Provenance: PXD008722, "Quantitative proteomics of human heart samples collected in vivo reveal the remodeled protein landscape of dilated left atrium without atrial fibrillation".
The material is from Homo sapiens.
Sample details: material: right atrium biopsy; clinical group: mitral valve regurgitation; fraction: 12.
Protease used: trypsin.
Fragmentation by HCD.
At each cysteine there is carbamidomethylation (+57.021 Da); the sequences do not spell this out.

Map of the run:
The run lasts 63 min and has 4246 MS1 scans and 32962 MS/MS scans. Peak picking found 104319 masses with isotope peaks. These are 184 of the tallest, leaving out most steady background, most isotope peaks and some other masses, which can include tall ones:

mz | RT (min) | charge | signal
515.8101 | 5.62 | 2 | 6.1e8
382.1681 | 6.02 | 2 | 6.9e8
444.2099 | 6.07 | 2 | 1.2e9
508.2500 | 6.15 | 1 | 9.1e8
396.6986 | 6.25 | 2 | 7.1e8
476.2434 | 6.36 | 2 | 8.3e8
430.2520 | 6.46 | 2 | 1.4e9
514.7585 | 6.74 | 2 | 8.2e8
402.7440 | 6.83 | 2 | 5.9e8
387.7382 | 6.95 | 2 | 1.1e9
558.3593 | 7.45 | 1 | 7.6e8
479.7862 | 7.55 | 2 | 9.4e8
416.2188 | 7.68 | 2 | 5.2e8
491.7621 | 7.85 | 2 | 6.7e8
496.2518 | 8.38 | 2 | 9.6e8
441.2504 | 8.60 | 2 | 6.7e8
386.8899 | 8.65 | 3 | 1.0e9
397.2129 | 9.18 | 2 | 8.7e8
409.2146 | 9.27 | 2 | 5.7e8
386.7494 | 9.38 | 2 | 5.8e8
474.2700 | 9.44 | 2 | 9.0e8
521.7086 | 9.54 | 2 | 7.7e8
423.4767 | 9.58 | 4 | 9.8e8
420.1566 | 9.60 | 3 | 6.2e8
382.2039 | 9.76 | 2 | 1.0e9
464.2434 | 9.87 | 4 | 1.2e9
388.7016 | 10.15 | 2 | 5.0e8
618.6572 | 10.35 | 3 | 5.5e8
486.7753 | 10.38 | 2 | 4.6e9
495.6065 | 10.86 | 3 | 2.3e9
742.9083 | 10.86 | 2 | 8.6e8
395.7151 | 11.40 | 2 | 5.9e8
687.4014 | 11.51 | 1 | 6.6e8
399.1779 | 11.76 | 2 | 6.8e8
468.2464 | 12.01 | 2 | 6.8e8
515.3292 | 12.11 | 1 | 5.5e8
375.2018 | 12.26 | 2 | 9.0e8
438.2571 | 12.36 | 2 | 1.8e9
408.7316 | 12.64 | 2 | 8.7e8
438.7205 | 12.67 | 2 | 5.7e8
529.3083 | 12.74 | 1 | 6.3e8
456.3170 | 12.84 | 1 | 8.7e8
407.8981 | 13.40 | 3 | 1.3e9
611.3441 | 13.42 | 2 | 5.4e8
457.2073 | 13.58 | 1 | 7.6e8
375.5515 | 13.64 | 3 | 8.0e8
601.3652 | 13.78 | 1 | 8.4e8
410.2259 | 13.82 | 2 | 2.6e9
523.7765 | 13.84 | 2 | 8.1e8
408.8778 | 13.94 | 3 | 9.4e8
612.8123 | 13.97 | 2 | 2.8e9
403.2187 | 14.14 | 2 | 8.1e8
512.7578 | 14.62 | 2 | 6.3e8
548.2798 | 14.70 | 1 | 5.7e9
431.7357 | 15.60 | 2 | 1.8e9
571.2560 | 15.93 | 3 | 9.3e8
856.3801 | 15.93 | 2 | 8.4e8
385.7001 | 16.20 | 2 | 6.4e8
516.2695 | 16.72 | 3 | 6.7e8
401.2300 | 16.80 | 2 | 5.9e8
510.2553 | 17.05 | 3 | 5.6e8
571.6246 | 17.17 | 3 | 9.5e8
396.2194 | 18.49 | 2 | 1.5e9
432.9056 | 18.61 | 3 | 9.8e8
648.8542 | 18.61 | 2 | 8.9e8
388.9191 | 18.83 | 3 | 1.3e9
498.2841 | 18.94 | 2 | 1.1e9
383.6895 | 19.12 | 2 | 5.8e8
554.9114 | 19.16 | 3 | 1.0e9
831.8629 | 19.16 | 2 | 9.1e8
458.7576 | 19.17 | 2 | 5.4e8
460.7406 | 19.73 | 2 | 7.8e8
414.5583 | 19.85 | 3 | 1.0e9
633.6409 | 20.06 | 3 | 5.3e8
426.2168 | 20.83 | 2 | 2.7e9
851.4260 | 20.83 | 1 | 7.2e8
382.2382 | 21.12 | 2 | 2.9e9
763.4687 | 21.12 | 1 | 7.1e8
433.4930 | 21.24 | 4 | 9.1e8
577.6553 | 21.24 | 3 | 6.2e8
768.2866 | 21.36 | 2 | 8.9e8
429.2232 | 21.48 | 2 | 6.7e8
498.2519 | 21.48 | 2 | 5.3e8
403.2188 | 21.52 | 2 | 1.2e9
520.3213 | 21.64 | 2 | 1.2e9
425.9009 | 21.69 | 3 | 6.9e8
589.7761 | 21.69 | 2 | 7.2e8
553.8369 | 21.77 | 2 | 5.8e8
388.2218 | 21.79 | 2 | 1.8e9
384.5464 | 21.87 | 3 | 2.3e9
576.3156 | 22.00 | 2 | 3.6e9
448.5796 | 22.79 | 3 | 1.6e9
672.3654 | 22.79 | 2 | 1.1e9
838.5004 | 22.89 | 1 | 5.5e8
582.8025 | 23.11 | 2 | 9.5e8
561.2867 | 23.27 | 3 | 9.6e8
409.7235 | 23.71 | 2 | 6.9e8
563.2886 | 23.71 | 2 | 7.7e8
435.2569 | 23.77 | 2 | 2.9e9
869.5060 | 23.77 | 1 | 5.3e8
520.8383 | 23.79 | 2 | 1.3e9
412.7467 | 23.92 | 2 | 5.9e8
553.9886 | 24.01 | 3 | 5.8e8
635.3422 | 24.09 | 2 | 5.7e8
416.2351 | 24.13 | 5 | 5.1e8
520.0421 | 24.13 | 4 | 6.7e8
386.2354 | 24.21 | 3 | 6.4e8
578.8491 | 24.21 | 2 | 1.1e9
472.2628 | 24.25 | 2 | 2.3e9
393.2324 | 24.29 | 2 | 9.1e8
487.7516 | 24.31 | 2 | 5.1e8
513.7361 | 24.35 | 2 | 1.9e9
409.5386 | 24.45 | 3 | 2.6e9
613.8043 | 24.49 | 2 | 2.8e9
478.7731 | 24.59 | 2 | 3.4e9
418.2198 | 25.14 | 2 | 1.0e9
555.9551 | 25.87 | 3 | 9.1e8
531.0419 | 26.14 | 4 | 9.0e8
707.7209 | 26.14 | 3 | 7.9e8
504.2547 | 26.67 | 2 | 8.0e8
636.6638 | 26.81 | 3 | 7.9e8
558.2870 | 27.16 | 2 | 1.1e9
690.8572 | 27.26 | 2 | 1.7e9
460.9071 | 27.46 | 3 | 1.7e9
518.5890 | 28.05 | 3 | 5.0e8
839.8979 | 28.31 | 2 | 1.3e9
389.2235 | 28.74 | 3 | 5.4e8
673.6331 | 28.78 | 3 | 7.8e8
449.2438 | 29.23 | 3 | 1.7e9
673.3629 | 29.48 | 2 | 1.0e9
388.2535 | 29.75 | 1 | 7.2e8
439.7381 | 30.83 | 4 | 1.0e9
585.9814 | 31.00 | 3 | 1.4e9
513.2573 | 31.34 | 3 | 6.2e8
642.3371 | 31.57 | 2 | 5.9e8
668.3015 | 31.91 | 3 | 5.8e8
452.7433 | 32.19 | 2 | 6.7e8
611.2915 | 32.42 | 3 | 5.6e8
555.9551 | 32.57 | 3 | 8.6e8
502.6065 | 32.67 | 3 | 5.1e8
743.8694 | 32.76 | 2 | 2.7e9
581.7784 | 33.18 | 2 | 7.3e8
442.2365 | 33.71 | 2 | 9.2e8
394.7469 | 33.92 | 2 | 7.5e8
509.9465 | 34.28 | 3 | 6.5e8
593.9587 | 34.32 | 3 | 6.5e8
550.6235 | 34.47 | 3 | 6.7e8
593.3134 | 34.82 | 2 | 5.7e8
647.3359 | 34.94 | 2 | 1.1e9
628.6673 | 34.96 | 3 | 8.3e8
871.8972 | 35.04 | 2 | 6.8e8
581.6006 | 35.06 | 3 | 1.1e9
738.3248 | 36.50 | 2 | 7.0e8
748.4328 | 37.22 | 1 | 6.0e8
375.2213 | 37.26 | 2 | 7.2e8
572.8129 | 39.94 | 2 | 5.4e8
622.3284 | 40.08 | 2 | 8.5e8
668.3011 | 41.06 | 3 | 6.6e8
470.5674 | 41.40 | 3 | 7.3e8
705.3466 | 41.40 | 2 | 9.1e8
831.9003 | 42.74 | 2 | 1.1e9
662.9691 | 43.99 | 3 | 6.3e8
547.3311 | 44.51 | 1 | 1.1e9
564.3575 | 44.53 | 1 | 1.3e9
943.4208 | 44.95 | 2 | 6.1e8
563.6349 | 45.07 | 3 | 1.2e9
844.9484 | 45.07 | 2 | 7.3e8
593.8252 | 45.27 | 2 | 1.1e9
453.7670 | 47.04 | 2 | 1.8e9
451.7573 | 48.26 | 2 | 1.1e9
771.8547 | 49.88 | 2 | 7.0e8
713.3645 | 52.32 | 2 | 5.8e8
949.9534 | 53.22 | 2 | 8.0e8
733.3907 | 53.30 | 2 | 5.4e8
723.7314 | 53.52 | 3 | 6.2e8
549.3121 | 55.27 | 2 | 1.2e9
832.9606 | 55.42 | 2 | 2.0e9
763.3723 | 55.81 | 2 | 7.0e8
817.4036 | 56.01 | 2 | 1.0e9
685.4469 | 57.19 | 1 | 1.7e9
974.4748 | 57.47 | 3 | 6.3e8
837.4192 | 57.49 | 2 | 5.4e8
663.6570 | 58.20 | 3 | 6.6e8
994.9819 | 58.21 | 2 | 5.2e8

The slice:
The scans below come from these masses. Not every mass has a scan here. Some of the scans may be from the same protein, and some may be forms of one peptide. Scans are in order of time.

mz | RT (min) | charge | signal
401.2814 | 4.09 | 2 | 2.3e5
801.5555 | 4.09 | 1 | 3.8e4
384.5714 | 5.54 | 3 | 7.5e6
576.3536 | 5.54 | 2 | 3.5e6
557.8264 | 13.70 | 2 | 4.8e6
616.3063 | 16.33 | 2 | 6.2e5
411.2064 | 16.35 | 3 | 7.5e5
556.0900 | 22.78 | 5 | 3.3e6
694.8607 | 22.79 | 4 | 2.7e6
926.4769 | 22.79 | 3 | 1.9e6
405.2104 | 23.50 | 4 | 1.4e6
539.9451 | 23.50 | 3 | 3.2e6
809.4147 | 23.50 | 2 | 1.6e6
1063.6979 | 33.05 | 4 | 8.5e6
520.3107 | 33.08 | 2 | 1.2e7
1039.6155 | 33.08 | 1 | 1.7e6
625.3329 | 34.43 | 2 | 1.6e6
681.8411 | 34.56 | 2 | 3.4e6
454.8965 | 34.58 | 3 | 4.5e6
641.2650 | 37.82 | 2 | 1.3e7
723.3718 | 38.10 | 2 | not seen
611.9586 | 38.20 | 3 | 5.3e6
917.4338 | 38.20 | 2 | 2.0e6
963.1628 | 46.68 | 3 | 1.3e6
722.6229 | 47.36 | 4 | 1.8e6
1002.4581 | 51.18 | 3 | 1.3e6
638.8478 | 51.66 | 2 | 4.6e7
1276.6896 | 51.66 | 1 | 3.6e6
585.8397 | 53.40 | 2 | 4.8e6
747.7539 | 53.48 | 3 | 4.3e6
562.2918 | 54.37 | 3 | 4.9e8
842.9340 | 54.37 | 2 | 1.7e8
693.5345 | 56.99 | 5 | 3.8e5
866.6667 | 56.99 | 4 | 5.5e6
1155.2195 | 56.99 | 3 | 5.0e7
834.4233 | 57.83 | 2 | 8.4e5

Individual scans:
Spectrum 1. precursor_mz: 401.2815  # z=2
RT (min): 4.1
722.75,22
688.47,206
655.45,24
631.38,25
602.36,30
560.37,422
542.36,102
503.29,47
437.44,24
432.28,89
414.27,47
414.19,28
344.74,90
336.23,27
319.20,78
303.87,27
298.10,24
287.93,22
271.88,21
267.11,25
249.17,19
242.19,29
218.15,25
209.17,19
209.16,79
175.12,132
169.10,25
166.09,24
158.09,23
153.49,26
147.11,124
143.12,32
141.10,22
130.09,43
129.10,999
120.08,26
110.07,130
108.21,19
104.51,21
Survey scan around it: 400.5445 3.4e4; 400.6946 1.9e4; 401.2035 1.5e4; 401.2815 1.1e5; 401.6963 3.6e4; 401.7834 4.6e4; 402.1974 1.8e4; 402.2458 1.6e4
Plausible peptides:
  IKKLTAK	probable
  LKKITAK	outside chance
Marked peaks for the first candidate: 147.11 (y1), 218.15 (y2), 319.20 (y3), 432.28 (y4), 560.37 (y5), 688.47 (y6), 344.74 (y6++), 242.19 (b2), 655.45 (b6), 129.10 (y1-H2O), 130.09 (y1-NH3), 414.27 (y4-H2O), 542.36 (y5-H2O), 336.23 (y6-NH3++)

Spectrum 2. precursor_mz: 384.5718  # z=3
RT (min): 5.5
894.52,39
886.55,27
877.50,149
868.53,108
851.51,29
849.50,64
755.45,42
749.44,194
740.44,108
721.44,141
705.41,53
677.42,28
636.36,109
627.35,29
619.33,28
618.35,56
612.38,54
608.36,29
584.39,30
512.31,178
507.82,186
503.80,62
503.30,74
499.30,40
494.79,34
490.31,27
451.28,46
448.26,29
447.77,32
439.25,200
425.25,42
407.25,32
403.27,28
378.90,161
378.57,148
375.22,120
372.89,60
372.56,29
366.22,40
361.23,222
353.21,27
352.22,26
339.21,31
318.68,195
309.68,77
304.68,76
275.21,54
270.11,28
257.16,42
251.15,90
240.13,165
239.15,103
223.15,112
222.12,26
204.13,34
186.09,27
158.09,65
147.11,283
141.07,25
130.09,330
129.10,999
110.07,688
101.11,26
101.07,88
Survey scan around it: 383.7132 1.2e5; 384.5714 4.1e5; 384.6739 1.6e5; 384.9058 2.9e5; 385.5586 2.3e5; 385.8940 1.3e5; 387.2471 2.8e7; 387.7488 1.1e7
Plausible peptides:
  HLRQTIQKK	secure
Marked peaks: 147.11 (y1), 275.21 (y2), 403.27 (y3), 451.28 (y7++), 507.82 (y8++), 251.15 (b2), 407.25 (b3), 204.13 (b3++), 636.36 (b5), 318.68 (b5++), 749.44 (b6), 375.22 (b6++), 877.50 (b7), 439.25 (b7++), 503.30 (b8++), 129.10 (y1-H2O), 130.09 (y1-NH3), 618.35 (b5-H2O), 619.33 (b5-NH3), 309.68 (b5-H2O++), 366.22 (b6-H2O++), 494.79 (b8-NH3++), 223.15 (a2), 608.36 (a5), 721.44 (a6), 849.50 (a7), 378.57 (precursor-H2O+++), 378.90 (precursor-NH3+++), 257.16 (int QK), 499.30 (int LRQT), 101.07 (immonium Q), 101.11 (immonium K), 110.07 (immonium H)

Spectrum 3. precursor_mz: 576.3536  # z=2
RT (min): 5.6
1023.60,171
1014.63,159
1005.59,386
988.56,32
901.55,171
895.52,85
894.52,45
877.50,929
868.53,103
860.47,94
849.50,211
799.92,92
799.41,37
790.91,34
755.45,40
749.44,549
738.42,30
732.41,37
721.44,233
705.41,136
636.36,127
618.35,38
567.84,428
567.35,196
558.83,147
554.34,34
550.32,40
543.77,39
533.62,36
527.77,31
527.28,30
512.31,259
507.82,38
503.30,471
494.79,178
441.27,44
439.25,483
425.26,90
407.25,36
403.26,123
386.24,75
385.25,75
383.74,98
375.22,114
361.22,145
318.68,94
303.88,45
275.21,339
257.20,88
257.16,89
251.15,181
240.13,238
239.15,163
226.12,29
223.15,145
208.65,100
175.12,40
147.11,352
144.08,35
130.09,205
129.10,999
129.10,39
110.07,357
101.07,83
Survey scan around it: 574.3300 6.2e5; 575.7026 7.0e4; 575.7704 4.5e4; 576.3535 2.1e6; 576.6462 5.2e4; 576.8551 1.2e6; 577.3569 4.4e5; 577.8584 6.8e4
The same neutral mass as scan 2, in a different charge state and at about the same time. Recurring here: scan 2's b6++, b7, b7++, b8++, y1, y2, y3 and y8++.
Plausible peptides:
  HLRQTIQKK	secure
Marked peaks: 147.11 (y1), 275.21 (y2), 403.26 (y3), 901.55 (y7), 1014.63 (y8), 507.82 (y8++), 251.15 (b2), 407.25 (b3), 636.36 (b5), 318.68 (b5++), 749.44 (b6), 375.22 (b6++), 877.50 (b7), 439.25 (b7++), 1005.59 (b8), 503.30 (b8++), 129.10 (y1-H2O), 130.09 (y1-NH3), 257.20 (y2-H2O), 385.25 (y3-H2O), 386.24 (y3-NH3), 618.35 (b5-H2O), 732.41 (b6-NH3), 860.47 (b7-NH3), 988.56 (b8-NH3), 494.79 (b8-NH3++), 223.15 (a2), 721.44 (a6), 849.50 (a7), 567.35 (precursor-H2O++), 567.84 (precursor-NH3++), 257.16 (int QK), 101.07 (immonium Q), 110.07 (immonium H)

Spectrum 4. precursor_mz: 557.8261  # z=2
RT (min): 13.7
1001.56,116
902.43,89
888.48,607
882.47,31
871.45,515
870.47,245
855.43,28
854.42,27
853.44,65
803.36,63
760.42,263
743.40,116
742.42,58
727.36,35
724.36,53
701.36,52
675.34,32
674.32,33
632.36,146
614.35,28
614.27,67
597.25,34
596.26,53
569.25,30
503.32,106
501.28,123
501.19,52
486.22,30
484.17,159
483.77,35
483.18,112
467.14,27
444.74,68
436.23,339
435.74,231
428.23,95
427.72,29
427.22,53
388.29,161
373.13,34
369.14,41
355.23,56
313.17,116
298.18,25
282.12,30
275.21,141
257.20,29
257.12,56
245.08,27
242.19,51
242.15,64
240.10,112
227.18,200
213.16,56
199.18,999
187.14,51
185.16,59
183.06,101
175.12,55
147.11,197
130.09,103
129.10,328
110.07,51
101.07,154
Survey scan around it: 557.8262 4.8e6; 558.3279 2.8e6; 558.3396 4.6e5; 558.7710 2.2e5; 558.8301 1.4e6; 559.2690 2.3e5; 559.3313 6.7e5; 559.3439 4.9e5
Plausible peptides:
  LIQQEDIKK	secure
Marked peaks: 147.11 (y1), 275.21 (y2), 388.29 (y3), 503.32 (y4), 632.36 (y5), 760.42 (y6), 888.48 (y7), 444.74 (y7++), 1001.56 (y8), 501.28 (y8++), 227.18 (b2), 355.23 (b3), 727.36 (b6), 129.10 (y1-H2O), 130.09 (y1-NH3), 257.20 (y2-H2O), 614.35 (y5-H2O), 743.40 (y6-NH3), 870.47 (y7-H2O), 871.45 (y7-NH3), 435.74 (y7-H2O++), 436.23 (y7-NH3++), 199.18 (a2), 242.15 (int IQ), 242.19 (int IK), 245.08 (int ED), 257.12 (int QQ), 373.13 (int QED), 486.22 (int QEDI), 501.19 (int QQED), 101.07 (immonium Q)

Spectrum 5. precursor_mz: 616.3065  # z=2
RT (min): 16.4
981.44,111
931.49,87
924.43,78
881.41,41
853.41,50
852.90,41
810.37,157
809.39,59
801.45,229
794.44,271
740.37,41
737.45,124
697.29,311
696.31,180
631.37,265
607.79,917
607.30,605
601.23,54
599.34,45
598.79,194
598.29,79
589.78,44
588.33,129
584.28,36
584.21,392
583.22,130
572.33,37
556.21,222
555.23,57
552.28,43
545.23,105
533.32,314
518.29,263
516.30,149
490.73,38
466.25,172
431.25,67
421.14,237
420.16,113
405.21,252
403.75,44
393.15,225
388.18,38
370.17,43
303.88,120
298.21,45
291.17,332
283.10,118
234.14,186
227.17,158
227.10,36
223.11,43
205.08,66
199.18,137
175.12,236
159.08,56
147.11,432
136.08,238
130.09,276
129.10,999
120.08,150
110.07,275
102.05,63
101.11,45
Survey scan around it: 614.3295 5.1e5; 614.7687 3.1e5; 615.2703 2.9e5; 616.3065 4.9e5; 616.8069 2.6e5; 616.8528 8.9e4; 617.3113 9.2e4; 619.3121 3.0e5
Plausible peptides:
  QGDHYILNGSK	secure
Marked peaks: 147.11 (y1), 234.14 (y2), 291.17 (y3), 405.21 (y4), 518.29 (y5), 631.37 (y6), 794.44 (y7), 931.49 (y8), 466.25 (y8++), 552.28 (y10++), 601.23 (b5), 129.10 (y1-H2O), 130.09 (y1-NH3), 388.18 (y4-NH3), 283.10 (b3-H2O), 420.16 (b4-H2O), 421.14 (b4-NH3), 583.22 (b5-H2O), 584.21 (b5-NH3), 696.31 (b6-H2O), 697.29 (b6-NH3), 809.39 (b7-H2O), 810.37 (b7-NH3), 924.43 (b8-NH3), 981.44 (b9-NH3), 490.73 (b9-H2O++), 607.30 (precursor-H2O++), 607.79 (precursor-NH3++), 199.18 (int IL-CO), 227.17 (int IL), 101.11 (immonium K), 110.07 (immonium H), 136.08 (immonium Y)

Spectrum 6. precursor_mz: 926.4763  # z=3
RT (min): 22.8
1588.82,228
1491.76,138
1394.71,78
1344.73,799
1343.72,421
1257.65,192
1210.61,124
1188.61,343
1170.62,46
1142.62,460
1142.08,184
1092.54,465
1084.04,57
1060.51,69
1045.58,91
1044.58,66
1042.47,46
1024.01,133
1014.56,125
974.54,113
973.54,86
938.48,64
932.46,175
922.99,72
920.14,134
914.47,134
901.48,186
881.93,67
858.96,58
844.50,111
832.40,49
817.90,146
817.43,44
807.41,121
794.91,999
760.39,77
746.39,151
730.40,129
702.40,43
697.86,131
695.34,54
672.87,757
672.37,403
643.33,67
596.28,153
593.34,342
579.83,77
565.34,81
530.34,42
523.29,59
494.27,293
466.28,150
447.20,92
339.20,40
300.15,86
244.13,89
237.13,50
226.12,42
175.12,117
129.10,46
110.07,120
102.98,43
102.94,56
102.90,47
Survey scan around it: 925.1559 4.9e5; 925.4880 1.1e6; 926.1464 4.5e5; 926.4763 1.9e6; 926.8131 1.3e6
Plausible peptides:
  AATLHVHSDQKPPHDGALGSQQNLVR with an M+1 precursor	secure
Marked peaks: 175.12 (y1), 901.48 (y8), 1014.56 (y9), 1142.62 (y11), 1257.65 (y12), 1394.71 (y13), 697.86 (y13++), 1491.76 (y14), 746.39 (y14++), 1588.82 (y15), 794.91 (y15++), 858.96 (y16++), 922.99 (y17++), 1024.01 (y19++), 1092.54 (y20++), 1142.08 (y21++), 1210.61 (y22++), 244.13 (b3), 494.27 (b5), 593.34 (b6), 730.40 (b7), 817.43 (b8), 932.46 (b9), 1060.51 (b10), 1188.61 (b11), 643.33 (b12++), 760.39 (b14++), 817.90 (b15++), 881.93 (b17++), 938.48 (b18++), 914.47 (y17-NH3++), 1084.04 (y20-NH3++), 226.12 (b3-H2O), 339.20 (b4-H2O), 466.28 (a5), 565.34 (a6), 702.40 (a7), 920.14 (precursor-H2O+++), 237.13 (int HV), 447.20 (int PPHD), 110.07 (immonium H)

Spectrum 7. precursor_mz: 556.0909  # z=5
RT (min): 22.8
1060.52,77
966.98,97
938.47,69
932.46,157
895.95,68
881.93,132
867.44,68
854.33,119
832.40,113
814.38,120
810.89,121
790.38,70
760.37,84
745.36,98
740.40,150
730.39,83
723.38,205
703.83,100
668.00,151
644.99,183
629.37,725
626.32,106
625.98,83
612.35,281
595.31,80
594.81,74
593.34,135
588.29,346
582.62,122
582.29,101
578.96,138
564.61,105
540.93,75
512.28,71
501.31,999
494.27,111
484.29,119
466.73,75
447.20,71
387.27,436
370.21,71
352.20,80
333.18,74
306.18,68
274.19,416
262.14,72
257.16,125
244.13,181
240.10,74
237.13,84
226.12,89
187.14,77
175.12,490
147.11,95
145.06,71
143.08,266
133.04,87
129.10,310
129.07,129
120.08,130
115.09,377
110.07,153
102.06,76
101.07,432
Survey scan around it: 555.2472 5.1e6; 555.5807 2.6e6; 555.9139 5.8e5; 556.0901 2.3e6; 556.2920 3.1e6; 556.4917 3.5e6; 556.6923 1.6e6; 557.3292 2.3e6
Plausible peptides:
  AATLHVHSDQKPPHDGALGSQQNLVR	secure
Marked peaks: 175.12 (y1), 274.19 (y2), 387.27 (y3), 501.31 (y4), 629.37 (y5), 143.08 (b2), 244.13 (b3), 494.27 (b5), 593.34 (b6), 730.39 (b7), 932.46 (b9), 466.73 (b9++), 1060.52 (b10), 594.81 (b11++), 564.61 (b16+++), 881.93 (b17++), 588.29 (b17+++), 938.47 (b18++), 625.98 (b18+++), 966.98 (b19++), 644.99 (b19+++), 257.16 (y2-NH3), 484.29 (y4-NH3), 612.35 (y5-NH3), 740.40 (y6-NH3), 226.12 (b3-H2O), 115.09 (a2), 129.07 (int GA), 145.06 (int GS), 237.13 (int HV), 352.20 (int TLH), 447.20 (int PPHD), 101.07 (immonium Q), 110.07 (immonium H), 595.31 (b11++ isotope), 626.32 (b18+++ isotope)

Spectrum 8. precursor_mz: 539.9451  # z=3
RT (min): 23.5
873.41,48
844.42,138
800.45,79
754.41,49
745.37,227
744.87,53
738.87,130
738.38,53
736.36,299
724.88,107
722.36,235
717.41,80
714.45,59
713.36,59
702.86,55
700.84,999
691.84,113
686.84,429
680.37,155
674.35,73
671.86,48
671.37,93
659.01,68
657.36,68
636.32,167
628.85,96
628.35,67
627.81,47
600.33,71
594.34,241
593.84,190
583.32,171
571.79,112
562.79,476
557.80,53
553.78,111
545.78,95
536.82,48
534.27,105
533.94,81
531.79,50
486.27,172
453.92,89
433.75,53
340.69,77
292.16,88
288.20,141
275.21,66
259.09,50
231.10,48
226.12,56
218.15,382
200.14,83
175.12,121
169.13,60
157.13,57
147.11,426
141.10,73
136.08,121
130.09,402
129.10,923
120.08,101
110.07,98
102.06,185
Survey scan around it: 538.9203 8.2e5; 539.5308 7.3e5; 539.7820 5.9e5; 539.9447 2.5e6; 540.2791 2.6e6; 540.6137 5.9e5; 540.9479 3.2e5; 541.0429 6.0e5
Plausible peptides:
  EELRPVREDFEAK	secure
Marked peaks: 147.11 (y1), 218.15 (y2), 545.78 (y9++), 680.37 (y11++), 453.92 (y11+++), 259.09 (b2), 562.79 (b9++), 636.32 (b10++), 700.84 (b11++), 736.36 (b12++), 129.10 (y1-H2O), 130.09 (y1-NH3), 200.14 (y2-H2O), 671.37 (y11-H2O++), 671.86 (y11-NH3++), 553.78 (b9-H2O++), 627.81 (b10-NH3++), 691.84 (b11-H2O++), 102.06 (a1), 231.10 (a2), 533.94 (precursor-H2O+++), 534.27 (precursor-NH3+++), 120.08 (immonium F)

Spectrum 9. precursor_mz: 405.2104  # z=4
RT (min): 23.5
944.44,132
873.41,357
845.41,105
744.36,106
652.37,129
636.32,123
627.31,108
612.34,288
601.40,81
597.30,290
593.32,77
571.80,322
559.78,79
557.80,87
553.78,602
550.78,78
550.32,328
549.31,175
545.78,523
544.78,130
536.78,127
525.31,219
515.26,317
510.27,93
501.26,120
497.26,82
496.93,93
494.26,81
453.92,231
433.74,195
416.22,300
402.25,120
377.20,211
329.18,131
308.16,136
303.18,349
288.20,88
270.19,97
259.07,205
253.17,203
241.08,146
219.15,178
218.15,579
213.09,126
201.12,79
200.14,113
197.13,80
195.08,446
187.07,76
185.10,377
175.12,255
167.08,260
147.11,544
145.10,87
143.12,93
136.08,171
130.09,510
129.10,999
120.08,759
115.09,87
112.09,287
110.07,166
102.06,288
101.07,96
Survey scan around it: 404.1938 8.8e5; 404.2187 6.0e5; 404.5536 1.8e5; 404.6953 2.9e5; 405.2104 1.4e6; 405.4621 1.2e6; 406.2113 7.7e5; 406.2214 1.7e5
Same neutral mass as scan 8, at another charge and at about the same time. Recurring here: scan 8's b10++, y1, y2, y9++ and y11+++.
Plausible peptides:
  EELRPVREDFEAK	secure
Marked peaks: 147.11 (y1), 218.15 (y2), 494.26 (y4), 545.78 (y9++), 416.22 (y10+++), 453.92 (y11+++), 496.93 (y12+++), 636.32 (b10++), 129.10 (y1-H2O), 130.09 (y1-NH3), 200.14 (y2-H2O), 201.12 (y2-NH3), 329.18 (y3-H2O), 536.78 (y9-H2O++), 241.08 (b2-H2O), 510.27 (b4-H2O), 553.78 (b9-H2O++), 627.31 (b10-H2O++), 102.06 (a1), 597.30 (int PVRED), 744.36 (int PVREDF), 112.09 (immonium R-NH3), 120.08 (immonium F)

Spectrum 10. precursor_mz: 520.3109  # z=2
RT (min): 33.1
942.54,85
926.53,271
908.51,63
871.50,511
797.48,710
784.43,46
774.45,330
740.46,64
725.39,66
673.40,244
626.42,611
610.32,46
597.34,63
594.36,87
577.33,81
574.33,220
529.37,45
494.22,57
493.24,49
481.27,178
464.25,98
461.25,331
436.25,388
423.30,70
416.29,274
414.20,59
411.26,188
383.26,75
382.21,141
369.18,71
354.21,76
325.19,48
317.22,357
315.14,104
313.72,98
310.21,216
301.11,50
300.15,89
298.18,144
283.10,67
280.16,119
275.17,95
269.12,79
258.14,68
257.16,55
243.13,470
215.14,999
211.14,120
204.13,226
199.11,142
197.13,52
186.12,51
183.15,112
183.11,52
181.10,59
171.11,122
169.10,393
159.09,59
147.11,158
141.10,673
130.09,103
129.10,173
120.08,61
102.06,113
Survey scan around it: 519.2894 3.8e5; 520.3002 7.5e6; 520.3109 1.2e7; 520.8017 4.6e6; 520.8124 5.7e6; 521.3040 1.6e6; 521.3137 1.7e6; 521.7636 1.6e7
Plausible peptides:
  LEGNPIVLGK	secure
Marked peaks: 147.11 (y1), 204.13 (y2), 317.22 (y3), 416.29 (y4), 529.37 (y5), 626.42 (y6), 313.72 (y6++), 740.46 (y7), 797.48 (y8), 926.53 (y9), 243.13 (b2), 300.15 (b3), 414.20 (b4), 129.10 (y1-H2O), 130.09 (y1-NH3), 186.12 (y2-H2O), 908.51 (y9-H2O), 493.24 (b5-H2O), 494.22 (b5-NH3), 215.14 (a2), 171.11 (int LG), 183.15 (int PI-CO), 211.14 (int PI), 269.12 (int GNP), 283.10 (int EGN-H2O), 301.11 (int EGN), 310.21 (int PIV), 325.19 (int NPI), 382.21 (int GNPI), 383.26 (int IVLG), 423.30 (int PIVL), 102.06 (immonium E)

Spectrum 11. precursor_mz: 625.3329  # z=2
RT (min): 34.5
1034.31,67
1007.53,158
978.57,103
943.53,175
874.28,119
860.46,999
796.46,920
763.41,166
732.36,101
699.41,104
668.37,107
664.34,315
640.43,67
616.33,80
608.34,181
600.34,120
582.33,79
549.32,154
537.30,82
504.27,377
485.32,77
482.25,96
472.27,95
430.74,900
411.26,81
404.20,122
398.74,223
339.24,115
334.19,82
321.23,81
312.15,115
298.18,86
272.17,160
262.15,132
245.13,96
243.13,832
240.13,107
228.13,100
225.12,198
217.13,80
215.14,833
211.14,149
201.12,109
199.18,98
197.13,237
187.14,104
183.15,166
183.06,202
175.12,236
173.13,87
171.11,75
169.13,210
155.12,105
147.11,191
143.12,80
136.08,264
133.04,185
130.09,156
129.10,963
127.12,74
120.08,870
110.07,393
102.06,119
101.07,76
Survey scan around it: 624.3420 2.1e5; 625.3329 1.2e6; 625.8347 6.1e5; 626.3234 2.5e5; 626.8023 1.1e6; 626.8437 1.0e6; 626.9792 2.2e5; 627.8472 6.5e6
Plausible peptides:
  ELFPVDVM[Oxidation]RK	secure
Marked peaks: 147.11 (y1), 549.32 (y4), 664.34 (y5), 763.41 (y6), 860.46 (y7), 430.74 (y7++), 1007.53 (y8), 504.27 (y8++), 243.13 (b2), 129.10 (y1-H2O), 130.09 (y1-NH3), 485.32 (y4-CH4SO), 600.34 (y5-CH4SO), 699.41 (y6-CH4SO), 796.46 (y7-CH4SO), 398.74 (y7-CH4SO++), 943.53 (y8-CH4SO), 472.27 (y8-CH4SO++), 225.12 (b2-H2O), 102.06 (a1), 215.14 (a2), 616.33 (precursor-H2O++), 169.13 (int PV-CO), 197.13 (int PV), 217.13 (int FP-CO), 245.13 (int FP), 312.15 (int PVD), 120.08 (immonium F)

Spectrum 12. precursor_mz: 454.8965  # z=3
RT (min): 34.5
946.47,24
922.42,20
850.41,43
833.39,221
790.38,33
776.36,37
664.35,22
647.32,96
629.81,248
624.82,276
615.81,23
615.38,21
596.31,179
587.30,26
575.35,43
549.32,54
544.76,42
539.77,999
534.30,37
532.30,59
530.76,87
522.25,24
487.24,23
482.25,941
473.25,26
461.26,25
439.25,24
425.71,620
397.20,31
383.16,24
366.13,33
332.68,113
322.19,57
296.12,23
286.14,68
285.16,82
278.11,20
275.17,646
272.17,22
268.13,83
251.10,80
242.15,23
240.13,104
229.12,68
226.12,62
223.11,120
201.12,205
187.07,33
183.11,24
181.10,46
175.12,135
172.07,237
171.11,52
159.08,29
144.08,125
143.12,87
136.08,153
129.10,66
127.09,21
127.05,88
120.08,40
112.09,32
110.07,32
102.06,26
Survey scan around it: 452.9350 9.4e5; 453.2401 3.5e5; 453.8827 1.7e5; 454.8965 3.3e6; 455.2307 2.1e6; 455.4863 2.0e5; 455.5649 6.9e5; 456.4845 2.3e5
Plausible peptides:
  NGLDLGEDARFR	secure
Marked peaks: 175.12 (y1), 322.19 (y2), 549.32 (y4), 275.17 (y4++), 664.35 (y5), 332.68 (y5++), 397.20 (y6++), 850.41 (y7), 425.71 (y7++), 482.25 (y8++), 539.77 (y9++), 596.31 (y10++), 624.82 (y11++), 172.07 (b2), 285.16 (b3), 461.26 (y3-NH3), 532.30 (y4-NH3), 647.32 (y5-NH3), 776.36 (y6-NH3), 833.39 (y7-NH3), 946.47 (y8-NH3), 473.25 (y8-H2O++), 530.76 (y9-H2O++), 587.30 (y10-H2O++), 615.81 (y11-H2O++), 268.13 (b3-NH3), 383.16 (b4-NH3), 144.08 (a2), 143.12 (int GL-CO), 159.08 (int GE-CO), 171.11 (int GL), 187.07 (int GE), 201.12 (int LD-CO), 229.12 (int LD), 286.14 (int GLD), 102.06 (immonium E), 112.09 (immonium R-NH3), 120.08 (immonium F)

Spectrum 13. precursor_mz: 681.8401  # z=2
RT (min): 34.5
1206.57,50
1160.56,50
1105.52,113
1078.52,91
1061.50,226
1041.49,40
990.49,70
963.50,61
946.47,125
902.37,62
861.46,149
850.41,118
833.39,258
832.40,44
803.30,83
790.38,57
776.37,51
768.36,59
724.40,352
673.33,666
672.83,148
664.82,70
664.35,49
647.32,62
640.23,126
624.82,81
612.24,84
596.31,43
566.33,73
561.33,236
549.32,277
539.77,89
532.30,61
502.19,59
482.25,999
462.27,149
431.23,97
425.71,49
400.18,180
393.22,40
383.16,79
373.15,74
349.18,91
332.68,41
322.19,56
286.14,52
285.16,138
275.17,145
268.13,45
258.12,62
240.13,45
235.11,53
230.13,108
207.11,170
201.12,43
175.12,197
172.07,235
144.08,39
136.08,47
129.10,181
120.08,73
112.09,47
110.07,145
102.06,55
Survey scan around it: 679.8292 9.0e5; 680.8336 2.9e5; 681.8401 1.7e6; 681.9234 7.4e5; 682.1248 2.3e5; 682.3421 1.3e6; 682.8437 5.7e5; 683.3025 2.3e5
Same neutral mass as scan 12, in a different charge state and at about the same time. The peaks in common include that scan's y4, y5, y7, y7++, y8++, y9++, y10++ and y11++.
Plausible peptides:
  NGLDLGEDARFR	secure
Marked peaks: 175.12 (y1), 322.19 (y2), 549.32 (y4), 664.35 (y5), 850.41 (y7), 425.71 (y7++), 963.50 (y8), 482.25 (y8++), 1078.52 (y9), 539.77 (y9++), 596.31 (y10++), 624.82 (y11++), 172.07 (b2), 285.16 (b3), 400.18 (b4), 1041.49 (b10), 532.30 (y4-NH3), 647.32 (y5-NH3), 776.37 (y6-NH3), 832.40 (y7-H2O), 833.39 (y7-NH3), 946.47 (y8-NH3), 1061.50 (y9-NH3), 268.13 (b3-NH3), 383.16 (b4-NH3), 144.08 (a2), 672.83 (precursor-H2O++), 673.33 (precursor-NH3++), 286.14 (int GLD), 102.06 (immonium E), 112.09 (immonium R-NH3), 120.08 (immonium F)

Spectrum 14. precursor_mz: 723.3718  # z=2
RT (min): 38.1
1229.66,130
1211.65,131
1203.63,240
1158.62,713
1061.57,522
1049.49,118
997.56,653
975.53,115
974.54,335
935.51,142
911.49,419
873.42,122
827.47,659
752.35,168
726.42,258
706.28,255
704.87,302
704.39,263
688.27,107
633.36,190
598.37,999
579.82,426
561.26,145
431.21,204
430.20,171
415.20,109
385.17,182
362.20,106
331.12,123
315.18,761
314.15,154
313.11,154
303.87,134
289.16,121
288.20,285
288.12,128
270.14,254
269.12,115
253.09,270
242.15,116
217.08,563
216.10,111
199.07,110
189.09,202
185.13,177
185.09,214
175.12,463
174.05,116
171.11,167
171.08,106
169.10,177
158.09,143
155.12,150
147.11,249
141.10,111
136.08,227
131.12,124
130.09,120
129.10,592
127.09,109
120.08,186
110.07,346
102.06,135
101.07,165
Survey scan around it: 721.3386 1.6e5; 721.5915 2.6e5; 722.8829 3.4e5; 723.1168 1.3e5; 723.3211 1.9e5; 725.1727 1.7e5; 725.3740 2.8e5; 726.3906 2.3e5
Plausible peptides:
  SEAPSFTQPLVNR	secure
Marked peaks: 175.12 (y1), 289.16 (y2), 598.37 (y5), 726.42 (y6), 827.47 (y7), 974.54 (y8), 1061.57 (y9), 1158.62 (y10), 579.82 (y10++), 1229.66 (y11), 217.08 (b2), 288.12 (b3), 385.17 (b4), 158.09 (y1-NH3), 1211.65 (y11-H2O), 199.07 (b2-H2O), 189.09 (a2), 561.26 (int PSFTQ), 101.07 (immonium Q), 102.06 (immonium E), 120.08 (immonium F)

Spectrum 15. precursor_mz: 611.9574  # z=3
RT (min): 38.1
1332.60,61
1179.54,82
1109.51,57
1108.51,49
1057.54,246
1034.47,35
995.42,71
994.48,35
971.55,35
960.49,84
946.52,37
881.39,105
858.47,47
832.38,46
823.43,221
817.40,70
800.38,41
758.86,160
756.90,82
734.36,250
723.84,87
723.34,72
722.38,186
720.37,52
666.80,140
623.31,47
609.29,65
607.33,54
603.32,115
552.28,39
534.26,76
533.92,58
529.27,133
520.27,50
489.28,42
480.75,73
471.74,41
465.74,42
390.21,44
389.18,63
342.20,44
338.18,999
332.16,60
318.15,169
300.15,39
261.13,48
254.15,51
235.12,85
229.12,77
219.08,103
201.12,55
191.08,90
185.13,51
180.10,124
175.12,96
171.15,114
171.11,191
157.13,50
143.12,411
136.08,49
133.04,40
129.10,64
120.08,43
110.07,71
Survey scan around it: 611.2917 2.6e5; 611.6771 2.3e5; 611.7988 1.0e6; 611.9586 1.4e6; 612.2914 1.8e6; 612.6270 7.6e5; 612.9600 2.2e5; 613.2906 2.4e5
Plausible peptides:
  GLM[Oxidation]AIDCPHTGIVDYR	secure
Marked peaks: 175.12 (y1), 338.18 (y2), 552.28 (y4), 722.38 (y6), 823.43 (y7), 960.49 (y8), 480.75 (y8++), 1057.54 (y9), 529.27 (y9++), 609.29 (y10++), 1332.60 (y11), 666.80 (y11++), 723.34 (y12++), 758.86 (y13++), 832.38 (y14++), 171.11 (b2), 318.15 (b3), 389.18 (b4), 471.74 (y8-H2O++), 520.27 (y9-H2O++), 800.38 (y14-CH4SO++), 254.15 (b3-CH4SO), 143.12 (a2), 157.13 (int AI-CO), 185.13 (int AI), 191.08 (int M[Oxidation]A-CO), 201.12 (int ID-CO), 219.08 (int M[Oxidation]A), 229.12 (int ID), 235.12 (int PH), 261.13 (int LM[Oxidation]), 300.15 (int AID), 332.16 (int LM[Oxidation]A), 110.07 (immonium H), 133.04 (immonium C(cam)), 136.08 (immonium Y), 723.84 (y12++ isotope)

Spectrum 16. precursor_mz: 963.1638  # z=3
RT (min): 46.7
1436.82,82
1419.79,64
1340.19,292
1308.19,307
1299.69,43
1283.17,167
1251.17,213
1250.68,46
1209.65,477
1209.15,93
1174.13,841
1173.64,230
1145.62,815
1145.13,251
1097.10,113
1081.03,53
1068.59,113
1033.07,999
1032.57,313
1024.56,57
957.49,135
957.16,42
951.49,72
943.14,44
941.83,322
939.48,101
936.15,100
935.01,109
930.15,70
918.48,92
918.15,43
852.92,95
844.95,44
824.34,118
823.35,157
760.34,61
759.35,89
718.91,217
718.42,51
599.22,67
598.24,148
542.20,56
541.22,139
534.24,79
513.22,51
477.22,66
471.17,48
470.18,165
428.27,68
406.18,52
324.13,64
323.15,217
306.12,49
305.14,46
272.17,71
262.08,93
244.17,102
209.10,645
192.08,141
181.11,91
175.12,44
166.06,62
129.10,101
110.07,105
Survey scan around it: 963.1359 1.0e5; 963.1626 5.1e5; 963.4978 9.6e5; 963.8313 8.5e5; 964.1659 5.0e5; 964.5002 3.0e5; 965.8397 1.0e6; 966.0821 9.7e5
Plausible peptides:
  AHNM[Oxidation]AGPGAPVTTTEPVTVQEILQ[Deamidated]RPR	uncertain
  AHNM[Oxidation]AGPGAPVTTTEPVTVQ[Deamidated]EILQRPR	uncertain
Marked peaks for the first candidate: 175.12 (y1), 272.17 (y2), 428.27 (y3), 1436.82 (y12), 718.91 (y12++), 935.01 (y16++), 1033.07 (y18++), 1068.59 (y19++), 1097.10 (y20++), 1145.62 (y21++), 1174.13 (y22++), 1209.65 (y23++), 1283.17 (y24++), 1340.19 (y25++), 939.48 (y26+++), 209.10 (b2), 323.15 (b3), 470.18 (b4), 541.22 (b5), 598.24 (b6), 823.35 (b9), 1419.79 (y12-NH3), 1251.17 (y24-CH4SO++), 1308.19 (y25-CH4SO++), 305.14 (b3-H2O), 306.12 (b3-NH3), 406.18 (b4-CH4SO), 477.22 (b5-CH4SO), 534.24 (b6-CH4SO), 759.35 (b9-CH4SO), 181.11 (a2), 513.22 (a5), 941.83 (precursor-CH4SO+++), 957.16 (precursor-H2O+++), 957.49 (precursor-NH3+++), 262.08 (int NM[Oxidation]), 110.07 (immonium H)

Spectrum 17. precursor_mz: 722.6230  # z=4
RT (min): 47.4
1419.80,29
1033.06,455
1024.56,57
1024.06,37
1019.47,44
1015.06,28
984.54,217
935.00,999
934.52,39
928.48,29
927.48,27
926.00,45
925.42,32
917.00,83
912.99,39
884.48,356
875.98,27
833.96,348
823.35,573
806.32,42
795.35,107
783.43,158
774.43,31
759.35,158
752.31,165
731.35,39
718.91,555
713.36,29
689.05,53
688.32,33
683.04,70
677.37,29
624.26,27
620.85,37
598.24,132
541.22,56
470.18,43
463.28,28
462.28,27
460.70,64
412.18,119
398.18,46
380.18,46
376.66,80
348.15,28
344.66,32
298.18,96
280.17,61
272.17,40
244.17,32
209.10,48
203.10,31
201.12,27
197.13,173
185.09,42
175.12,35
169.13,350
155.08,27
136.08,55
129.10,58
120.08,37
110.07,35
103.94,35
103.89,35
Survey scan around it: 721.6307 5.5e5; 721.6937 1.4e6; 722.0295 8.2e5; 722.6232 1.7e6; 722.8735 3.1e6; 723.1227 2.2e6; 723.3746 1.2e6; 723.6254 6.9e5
Plausible peptides:
  AHNM[Oxidation]AGPGAPVTTTEPVTVQ[Deamidated]EILQRPR	uncertain
  AHNM[Oxidation]AGPGAPVTTTEPVTVQEILQ[Deamidated]RPR	uncertain
Marked peaks for the first candidate: 175.12 (y1), 272.17 (y2), 620.85 (y10++), 718.91 (y12++), 783.43 (y13++), 833.96 (y14++), 884.48 (y15++), 935.00 (y16++), 984.54 (y17++), 1033.06 (y18++), 689.05 (y18+++), 209.10 (b2), 470.18 (b4), 541.22 (b5), 598.24 (b6), 348.15 (b7++), 752.31 (b8), 376.66 (b8++), 823.35 (b9), 412.18 (b9++), 460.70 (b10++), 1019.47 (b11), 1419.80 (y12-NH3), 774.43 (y13-H2O++), 875.98 (y15-NH3++), 926.00 (y16-H2O++), 1024.06 (y18-H2O++), 688.32 (b8-CH4SO), 759.35 (b9-CH4SO), 806.32 (b9-NH3), 795.35 (a9), 155.08 (int GP), 169.13 (int PV-CO), 185.09 (int TT-H2O), 197.13 (int PV), 201.12 (int VT), 203.10 (int TT), 280.17 (int PVT-H2O), 298.18 (int PVT), 110.07 (immonium H), 1024.56 (y18-H2O++ isotope)

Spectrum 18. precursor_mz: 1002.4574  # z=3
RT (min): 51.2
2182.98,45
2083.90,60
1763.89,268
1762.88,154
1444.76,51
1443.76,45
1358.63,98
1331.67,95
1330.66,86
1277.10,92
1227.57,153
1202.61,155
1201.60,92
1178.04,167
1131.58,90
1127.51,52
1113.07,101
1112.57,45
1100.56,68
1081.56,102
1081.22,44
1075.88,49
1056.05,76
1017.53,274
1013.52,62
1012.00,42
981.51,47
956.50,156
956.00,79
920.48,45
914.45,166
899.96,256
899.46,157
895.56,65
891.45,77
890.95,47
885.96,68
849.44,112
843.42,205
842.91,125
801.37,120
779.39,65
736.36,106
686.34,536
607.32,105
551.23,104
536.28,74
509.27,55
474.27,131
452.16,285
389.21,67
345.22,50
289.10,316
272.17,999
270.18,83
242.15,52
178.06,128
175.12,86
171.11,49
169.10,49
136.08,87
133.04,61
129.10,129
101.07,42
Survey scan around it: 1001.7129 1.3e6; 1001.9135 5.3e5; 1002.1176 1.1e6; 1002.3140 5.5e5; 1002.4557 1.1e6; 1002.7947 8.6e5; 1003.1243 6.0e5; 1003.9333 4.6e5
Plausible peptides:
  CQYVVTCAGLYSDRISELSGCTPDPR with an M+1 precursor	probable
Marked peaks: 175.12 (y1), 272.17 (y2), 1127.51 (y20++), 1178.04 (y21++), 1227.57 (y22++), 1277.10 (y23++), 1358.63 (y24++), 289.10 (b2), 452.16 (b3), 551.23 (b4), 133.04 (a1), 242.15 (int AGL), 101.07 (immonium Q), 136.08 (immonium Y)

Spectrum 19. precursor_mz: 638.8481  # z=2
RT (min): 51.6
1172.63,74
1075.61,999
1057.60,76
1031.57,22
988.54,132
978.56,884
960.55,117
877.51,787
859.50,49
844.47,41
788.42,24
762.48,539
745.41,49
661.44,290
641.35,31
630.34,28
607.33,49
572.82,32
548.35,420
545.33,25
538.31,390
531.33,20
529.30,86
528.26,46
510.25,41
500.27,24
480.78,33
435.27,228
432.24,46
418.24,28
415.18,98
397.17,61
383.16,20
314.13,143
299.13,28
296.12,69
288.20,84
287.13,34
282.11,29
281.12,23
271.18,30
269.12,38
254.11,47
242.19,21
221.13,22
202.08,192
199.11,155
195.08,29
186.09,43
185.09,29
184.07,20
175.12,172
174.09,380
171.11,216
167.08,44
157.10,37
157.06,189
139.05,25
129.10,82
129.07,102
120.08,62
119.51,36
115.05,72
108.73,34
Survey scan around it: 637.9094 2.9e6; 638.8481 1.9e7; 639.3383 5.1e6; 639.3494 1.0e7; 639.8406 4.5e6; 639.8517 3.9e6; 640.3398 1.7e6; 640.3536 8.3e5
Plausible peptides:
  NSPTDTILFIR	secure
Marked peaks: 175.12 (y1), 288.20 (y2), 435.27 (y3), 548.35 (y4), 661.44 (y5), 762.48 (y6), 877.51 (y7), 978.56 (y8), 1075.61 (y9), 538.31 (y9++), 202.08 (b2), 299.13 (b3), 271.18 (y2-NH3), 418.24 (y3-NH3), 531.33 (y4-NH3), 859.50 (y7-H2O), 960.55 (y8-H2O), 480.78 (y8-H2O++), 1057.60 (y9-H2O), 529.30 (y9-H2O++), 572.82 (y10-H2O++), 184.07 (b2-H2O), 281.12 (b3-H2O), 282.11 (b3-NH3), 383.16 (b4-NH3), 174.09 (a2), 630.34 (precursor-NH3++), 157.10 (int SP-CO), 167.08 (int SP-H2O), 171.11 (int PT-CO), 185.09 (int SP), 199.11 (int PT), 296.12 (int PTD-H2O), 314.13 (int PTD), 415.18 (int PTDT), 528.26 (int PTDTI), 641.35 (int PTDTIL), 120.08 (immonium F)

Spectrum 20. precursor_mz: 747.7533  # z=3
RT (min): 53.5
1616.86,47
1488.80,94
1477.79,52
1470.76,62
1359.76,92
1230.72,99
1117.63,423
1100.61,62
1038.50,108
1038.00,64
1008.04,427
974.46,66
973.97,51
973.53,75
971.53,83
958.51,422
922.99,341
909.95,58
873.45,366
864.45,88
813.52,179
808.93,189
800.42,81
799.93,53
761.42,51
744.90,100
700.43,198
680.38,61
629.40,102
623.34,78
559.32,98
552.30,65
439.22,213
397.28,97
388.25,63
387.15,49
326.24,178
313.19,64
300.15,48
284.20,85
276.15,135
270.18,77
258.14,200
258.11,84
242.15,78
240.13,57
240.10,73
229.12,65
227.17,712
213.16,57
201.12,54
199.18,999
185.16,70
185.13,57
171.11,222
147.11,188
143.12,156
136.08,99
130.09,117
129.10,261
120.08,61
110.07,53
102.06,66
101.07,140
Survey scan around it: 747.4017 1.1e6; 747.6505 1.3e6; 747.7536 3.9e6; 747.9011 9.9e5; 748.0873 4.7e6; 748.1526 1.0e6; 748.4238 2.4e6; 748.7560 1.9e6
Plausible peptides:
  LIVAVEQEEIPRLQALYEK	secure
Marked peaks: 147.11 (y1), 276.15 (y2), 439.22 (y3), 552.30 (y4), 623.34 (y5), 1117.63 (y9), 559.32 (y9++), 1230.72 (y10), 1359.76 (y11), 680.38 (y11++), 1488.80 (y12), 744.90 (y12++), 1616.86 (y13), 808.93 (y13++), 873.45 (y14++), 922.99 (y15++), 958.51 (y16++), 1008.04 (y17++), 227.17 (b2), 326.24 (b3), 397.28 (b4), 129.10 (y1-H2O), 130.09 (y1-NH3), 258.14 (y2-H2O), 1100.61 (y9-NH3), 799.93 (y13-H2O++), 800.42 (y13-NH3++), 864.45 (y14-H2O++), 199.18 (a2), 143.12 (int VA-CO), 171.11 (int VA), 185.13 (int AL), 185.16 (int IV-CO), 201.12 (int VE-CO), 213.16 (int IV), 229.12 (int VE), 240.10 (int EQ-H2O), 242.15 (int LQ), 258.11 (int EQ), 270.18 (int VAV), 284.20 (int IVA), 300.15 (int AVE), 313.19 (int LQA), 387.15 (int EQE), 101.07 (immonium Q), 102.06 (immonium E), 136.08 (immonium Y)

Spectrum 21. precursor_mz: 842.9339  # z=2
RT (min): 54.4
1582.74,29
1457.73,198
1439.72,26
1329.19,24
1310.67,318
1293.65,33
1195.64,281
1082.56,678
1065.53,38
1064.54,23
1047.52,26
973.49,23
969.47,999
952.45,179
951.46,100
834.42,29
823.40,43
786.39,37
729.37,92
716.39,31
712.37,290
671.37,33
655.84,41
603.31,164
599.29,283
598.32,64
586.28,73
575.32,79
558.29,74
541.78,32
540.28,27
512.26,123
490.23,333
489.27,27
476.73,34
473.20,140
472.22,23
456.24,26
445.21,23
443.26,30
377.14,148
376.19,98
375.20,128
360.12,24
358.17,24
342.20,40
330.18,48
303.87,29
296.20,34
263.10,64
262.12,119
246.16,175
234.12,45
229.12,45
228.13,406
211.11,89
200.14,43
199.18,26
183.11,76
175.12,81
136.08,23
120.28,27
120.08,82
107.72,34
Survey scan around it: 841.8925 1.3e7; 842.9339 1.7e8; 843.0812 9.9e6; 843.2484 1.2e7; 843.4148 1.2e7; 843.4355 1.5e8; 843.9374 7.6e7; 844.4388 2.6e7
Plausible peptides:
  LNFDLIQELSHEAR	secure
Marked peaks: 175.12 (y1), 246.16 (y2), 512.26 (y4), 599.29 (y5), 712.37 (y6), 969.47 (y8), 1082.56 (y9), 541.78 (y9++), 1195.64 (y10), 598.32 (y10++), 1457.73 (y12), 729.37 (y12++), 786.39 (y13++), 228.13 (b2), 375.20 (b3), 490.23 (b4), 603.31 (b5), 716.39 (b6), 973.49 (b8), 1310.67 (b11), 655.84 (b11++), 1439.72 (b12), 823.40 (y7-H2O), 951.46 (y8-H2O), 952.45 (y8-NH3), 476.73 (y8-NH3++), 1064.54 (y9-H2O), 1065.53 (y9-NH3), 211.11 (b2-NH3), 358.17 (b3-NH3), 472.22 (b4-H2O), 473.20 (b4-NH3), 586.28 (b5-NH3), 1293.65 (b11-NH3), 200.14 (a2), 575.32 (a5), 834.42 (precursor-NH3++), 229.12 (int DL), 234.12 (int NF-CO), 262.12 (int NF), 263.10 (int FD), 342.20 (int DLI), 376.19 (int FDL), 377.14 (int NFD), 489.27 (int FDLI), 120.08 (immonium F)

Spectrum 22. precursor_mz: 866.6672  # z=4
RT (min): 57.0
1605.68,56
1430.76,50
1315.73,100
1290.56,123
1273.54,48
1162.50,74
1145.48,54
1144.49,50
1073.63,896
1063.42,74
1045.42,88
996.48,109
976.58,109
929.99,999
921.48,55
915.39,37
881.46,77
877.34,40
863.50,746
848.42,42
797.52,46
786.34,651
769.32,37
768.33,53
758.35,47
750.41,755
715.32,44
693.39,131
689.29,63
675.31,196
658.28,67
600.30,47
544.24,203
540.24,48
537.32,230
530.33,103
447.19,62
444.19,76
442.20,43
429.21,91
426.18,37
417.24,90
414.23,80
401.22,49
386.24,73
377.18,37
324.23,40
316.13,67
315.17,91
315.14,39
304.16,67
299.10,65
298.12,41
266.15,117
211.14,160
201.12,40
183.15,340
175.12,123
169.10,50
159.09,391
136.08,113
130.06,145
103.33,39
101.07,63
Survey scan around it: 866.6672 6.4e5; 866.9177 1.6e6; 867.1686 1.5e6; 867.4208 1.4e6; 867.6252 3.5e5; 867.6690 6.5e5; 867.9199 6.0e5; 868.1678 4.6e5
Plausible peptides:
  ISNVGEDSCTVQWEPPAYDGGQPILGYILER	secure
Marked peaks: 175.12 (y1), 304.16 (y2), 417.24 (y3), 530.33 (y4), 693.39 (y5), 750.41 (y6), 863.50 (y7), 976.58 (y8), 1073.63 (y9), 537.32 (y9++), 1315.73 (y12), 1430.76 (y13), 881.46 (y16++), 929.99 (y17++), 201.12 (b2), 315.17 (b3), 414.23 (b4), 600.30 (b6), 715.32 (b7), 1162.50 (b11), 1290.56 (b12), 1605.68 (b14), 921.48 (y17-NH3++), 1045.42 (b10-H2O), 1144.49 (b11-H2O), 1145.48 (b11-NH3), 1273.54 (b12-NH3), 386.24 (a4), 169.10 (int PA), 183.15 (int PI-CO), 211.14 (int PI), 266.15 (int PPA), 298.12 (int WE-H2O), 315.14 (int QW), 316.13 (int WE), 324.23 (int PIL), 426.18 (int QWE-H2O), 429.21 (int PPAY), 444.19 (int QWE), 447.19 (int PAYD), 544.24 (int PPAYD), 101.07 (immonium Q), 136.08 (immonium Y), 159.09 (immonium W)

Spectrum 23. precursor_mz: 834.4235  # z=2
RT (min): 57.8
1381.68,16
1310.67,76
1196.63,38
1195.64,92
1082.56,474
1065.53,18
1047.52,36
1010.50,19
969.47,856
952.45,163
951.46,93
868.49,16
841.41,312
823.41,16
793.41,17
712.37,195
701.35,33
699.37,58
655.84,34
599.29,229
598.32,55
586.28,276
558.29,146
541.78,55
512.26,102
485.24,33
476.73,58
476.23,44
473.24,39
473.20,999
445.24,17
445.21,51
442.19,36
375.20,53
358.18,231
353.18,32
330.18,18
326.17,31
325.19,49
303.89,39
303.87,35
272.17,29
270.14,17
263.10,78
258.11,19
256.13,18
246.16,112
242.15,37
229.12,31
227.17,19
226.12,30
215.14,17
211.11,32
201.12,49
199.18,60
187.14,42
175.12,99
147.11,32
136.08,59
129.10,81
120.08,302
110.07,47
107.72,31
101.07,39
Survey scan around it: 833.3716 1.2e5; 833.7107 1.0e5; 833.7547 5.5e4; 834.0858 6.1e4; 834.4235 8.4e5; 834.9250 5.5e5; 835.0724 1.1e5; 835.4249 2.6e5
Against scan 21, this peptide measures about 17.02 Da lighter. Recurring here: scan 21's y4, y5, y6, y8, y9, y9++, y10 and y10++. Moved by the same mass: that scan's b2 to 211.11, b3 to 358.18, b4 to 473.20, b5 to 586.28, b6 to 699.37.
Plausible peptides:
  LN[Ammonia-loss]FDLIQELSHEAR	favoured
Marked peaks: 175.12 (y1), 246.16 (y2), 375.20 (y3), 512.26 (y4), 599.29 (y5), 712.37 (y6), 841.41 (y7), 969.47 (y8), 485.24 (y8++), 1082.56 (y9), 541.78 (y9++), 1195.64 (y10), 598.32 (y10++), 1310.67 (y11), 655.84 (y11++), 211.11 (b2), 358.18 (b3), 473.20 (b4), 586.28 (b5), 699.37 (b6), 823.41 (y7-H2O), 951.46 (y8-H2O), 952.45 (y8-NH3), 476.23 (y8-H2O++), 476.73 (y8-NH3++), 1065.53 (y9-NH3), 330.18 (a3), 445.21 (a4), 558.29 (a5), 199.18 (int LI-CO), 201.12 (int LS), 227.17 (int LI), 229.12 (int DL), 242.15 (int IQ), 258.11 (int QE), 263.10 (int FD), 101.07 (immonium Q), 110.07 (immonium H), 120.08 (immonium F)

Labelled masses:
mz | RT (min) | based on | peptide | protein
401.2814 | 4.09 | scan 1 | IKKLTAK | OGN (or a close relative)
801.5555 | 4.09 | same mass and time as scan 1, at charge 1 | IKKLTAK | OGN (or a close relative)
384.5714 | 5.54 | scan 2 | HLRQTIQKK | MYBPC3
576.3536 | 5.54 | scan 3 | HLRQTIQKK | MYBPC3
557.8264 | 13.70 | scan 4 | LIQQEDIKK | L2HGDH
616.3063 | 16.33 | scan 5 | QGDHYILNGSK | ACAD8
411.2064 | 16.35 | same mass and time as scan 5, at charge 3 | QGDHYILNGSK | ACAD8
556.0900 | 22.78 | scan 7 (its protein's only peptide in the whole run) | AATLHVHSDQKPPHDGALGSQQNLVR | COBL (rests on one peptide)
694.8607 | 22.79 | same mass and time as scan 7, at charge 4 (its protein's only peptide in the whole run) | AATLHVHSDQKPPHDGALGSQQNLVR | COBL (rests on one peptide)
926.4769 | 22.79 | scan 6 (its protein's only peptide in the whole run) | AATLHVHSDQKPPHDGALGSQQNLVR with an M+1 precursor | COBL (rests on one peptide)
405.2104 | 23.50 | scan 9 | EELRPVREDFEAK | BIN3
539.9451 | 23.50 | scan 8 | EELRPVREDFEAK | BIN3
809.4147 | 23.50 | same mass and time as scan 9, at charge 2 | EELRPVREDFEAK | BIN3
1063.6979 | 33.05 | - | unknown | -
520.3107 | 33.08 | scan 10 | LEGNPIVLGK | OGN
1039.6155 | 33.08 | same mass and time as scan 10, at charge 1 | LEGNPIVLGK | OGN
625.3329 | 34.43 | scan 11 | ELFPVDVM[Oxidation]RK | ACAD8
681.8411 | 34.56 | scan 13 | NGLDLGEDARFR | MYBPC3
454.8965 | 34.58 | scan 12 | NGLDLGEDARFR | MYBPC3
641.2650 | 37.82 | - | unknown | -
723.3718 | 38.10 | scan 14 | SEAPSFTQPLVNR | MYBPC3
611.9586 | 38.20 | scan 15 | GLM[Oxidation]AIDCPHTGIVDYR | L2HGDH
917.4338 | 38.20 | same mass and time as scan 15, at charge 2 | GLM[Oxidation]AIDCPHTGIVDYR | L2HGDH
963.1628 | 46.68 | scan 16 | AHNM[Oxidation]AGPGAPVTTTEPVTVQEILQ[Deamidated]RPR (site uncertain) | MYBPC3
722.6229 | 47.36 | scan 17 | AHNM[Oxidation]AGPGAPVTTTEPVTVQ[Deamidated]EILQRPR (site uncertain) | MYBPC3
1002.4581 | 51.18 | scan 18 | CQYVVTCAGLYSDRISELSGCTPDPR with an M+1 precursor | L2HGDH
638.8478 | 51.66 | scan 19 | NSPTDTILFIR | MYBPC3
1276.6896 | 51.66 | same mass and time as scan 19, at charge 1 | NSPTDTILFIR | MYBPC3
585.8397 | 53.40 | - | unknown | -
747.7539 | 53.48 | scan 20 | LIVAVEQEEIPRLQALYEK | L2HGDH
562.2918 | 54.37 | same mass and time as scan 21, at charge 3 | LNFDLIQELSHEAR | MYBPC3
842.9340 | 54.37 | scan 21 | LNFDLIQELSHEAR | MYBPC3
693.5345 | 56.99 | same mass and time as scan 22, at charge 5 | ISNVGEDSCTVQWEPPAYDGGQPILGYILER | MYBPC3
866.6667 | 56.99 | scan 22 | ISNVGEDSCTVQWEPPAYDGGQPILGYILER | MYBPC3
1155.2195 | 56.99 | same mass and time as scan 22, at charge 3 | ISNVGEDSCTVQWEPPAYDGGQPILGYILER | MYBPC3
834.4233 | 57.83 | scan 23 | LN[Ammonia-loss]FDLIQELSHEAR (uncertain) | MYBPC3, if the peptide is right

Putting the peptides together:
- Scans 1 and 10: 2 peptides of Mimecan (OGN, P20774). These scans cover residues 131-137 and 272-281 of its 298 residues. 1 of the peptides could also come from a close relative.
- Scans 2, 3, 12, 13, 14, 16, 17, 19, 21 and 22: 7 peptides of Myosin-binding protein C, cardiac-type (MYBPC3, Q14896). These scans cover residues 780-810, 821-834, 946-972, 978-986, 1023-1033, 1178-1190 and 1217-1228 of its 1274 residues. Scan 23 may belong here too.
- Scans 4, 15, 18 and 20: 4 peptides of L-2-hydroxyglutarate dehydrogenase, mitochondrial (L2HGDH, Q9H9P8). These scans cover residues 137-155, 166-174, 181-196 and 252-277 of its 463 residues.
- Scans 5 and 11: 2 peptides of Isobutyryl-CoA dehydrogenase, mitochondrial (ACAD8, Q9UKU7). These scans cover residues 71-80 and 179-189 of its 415 residues.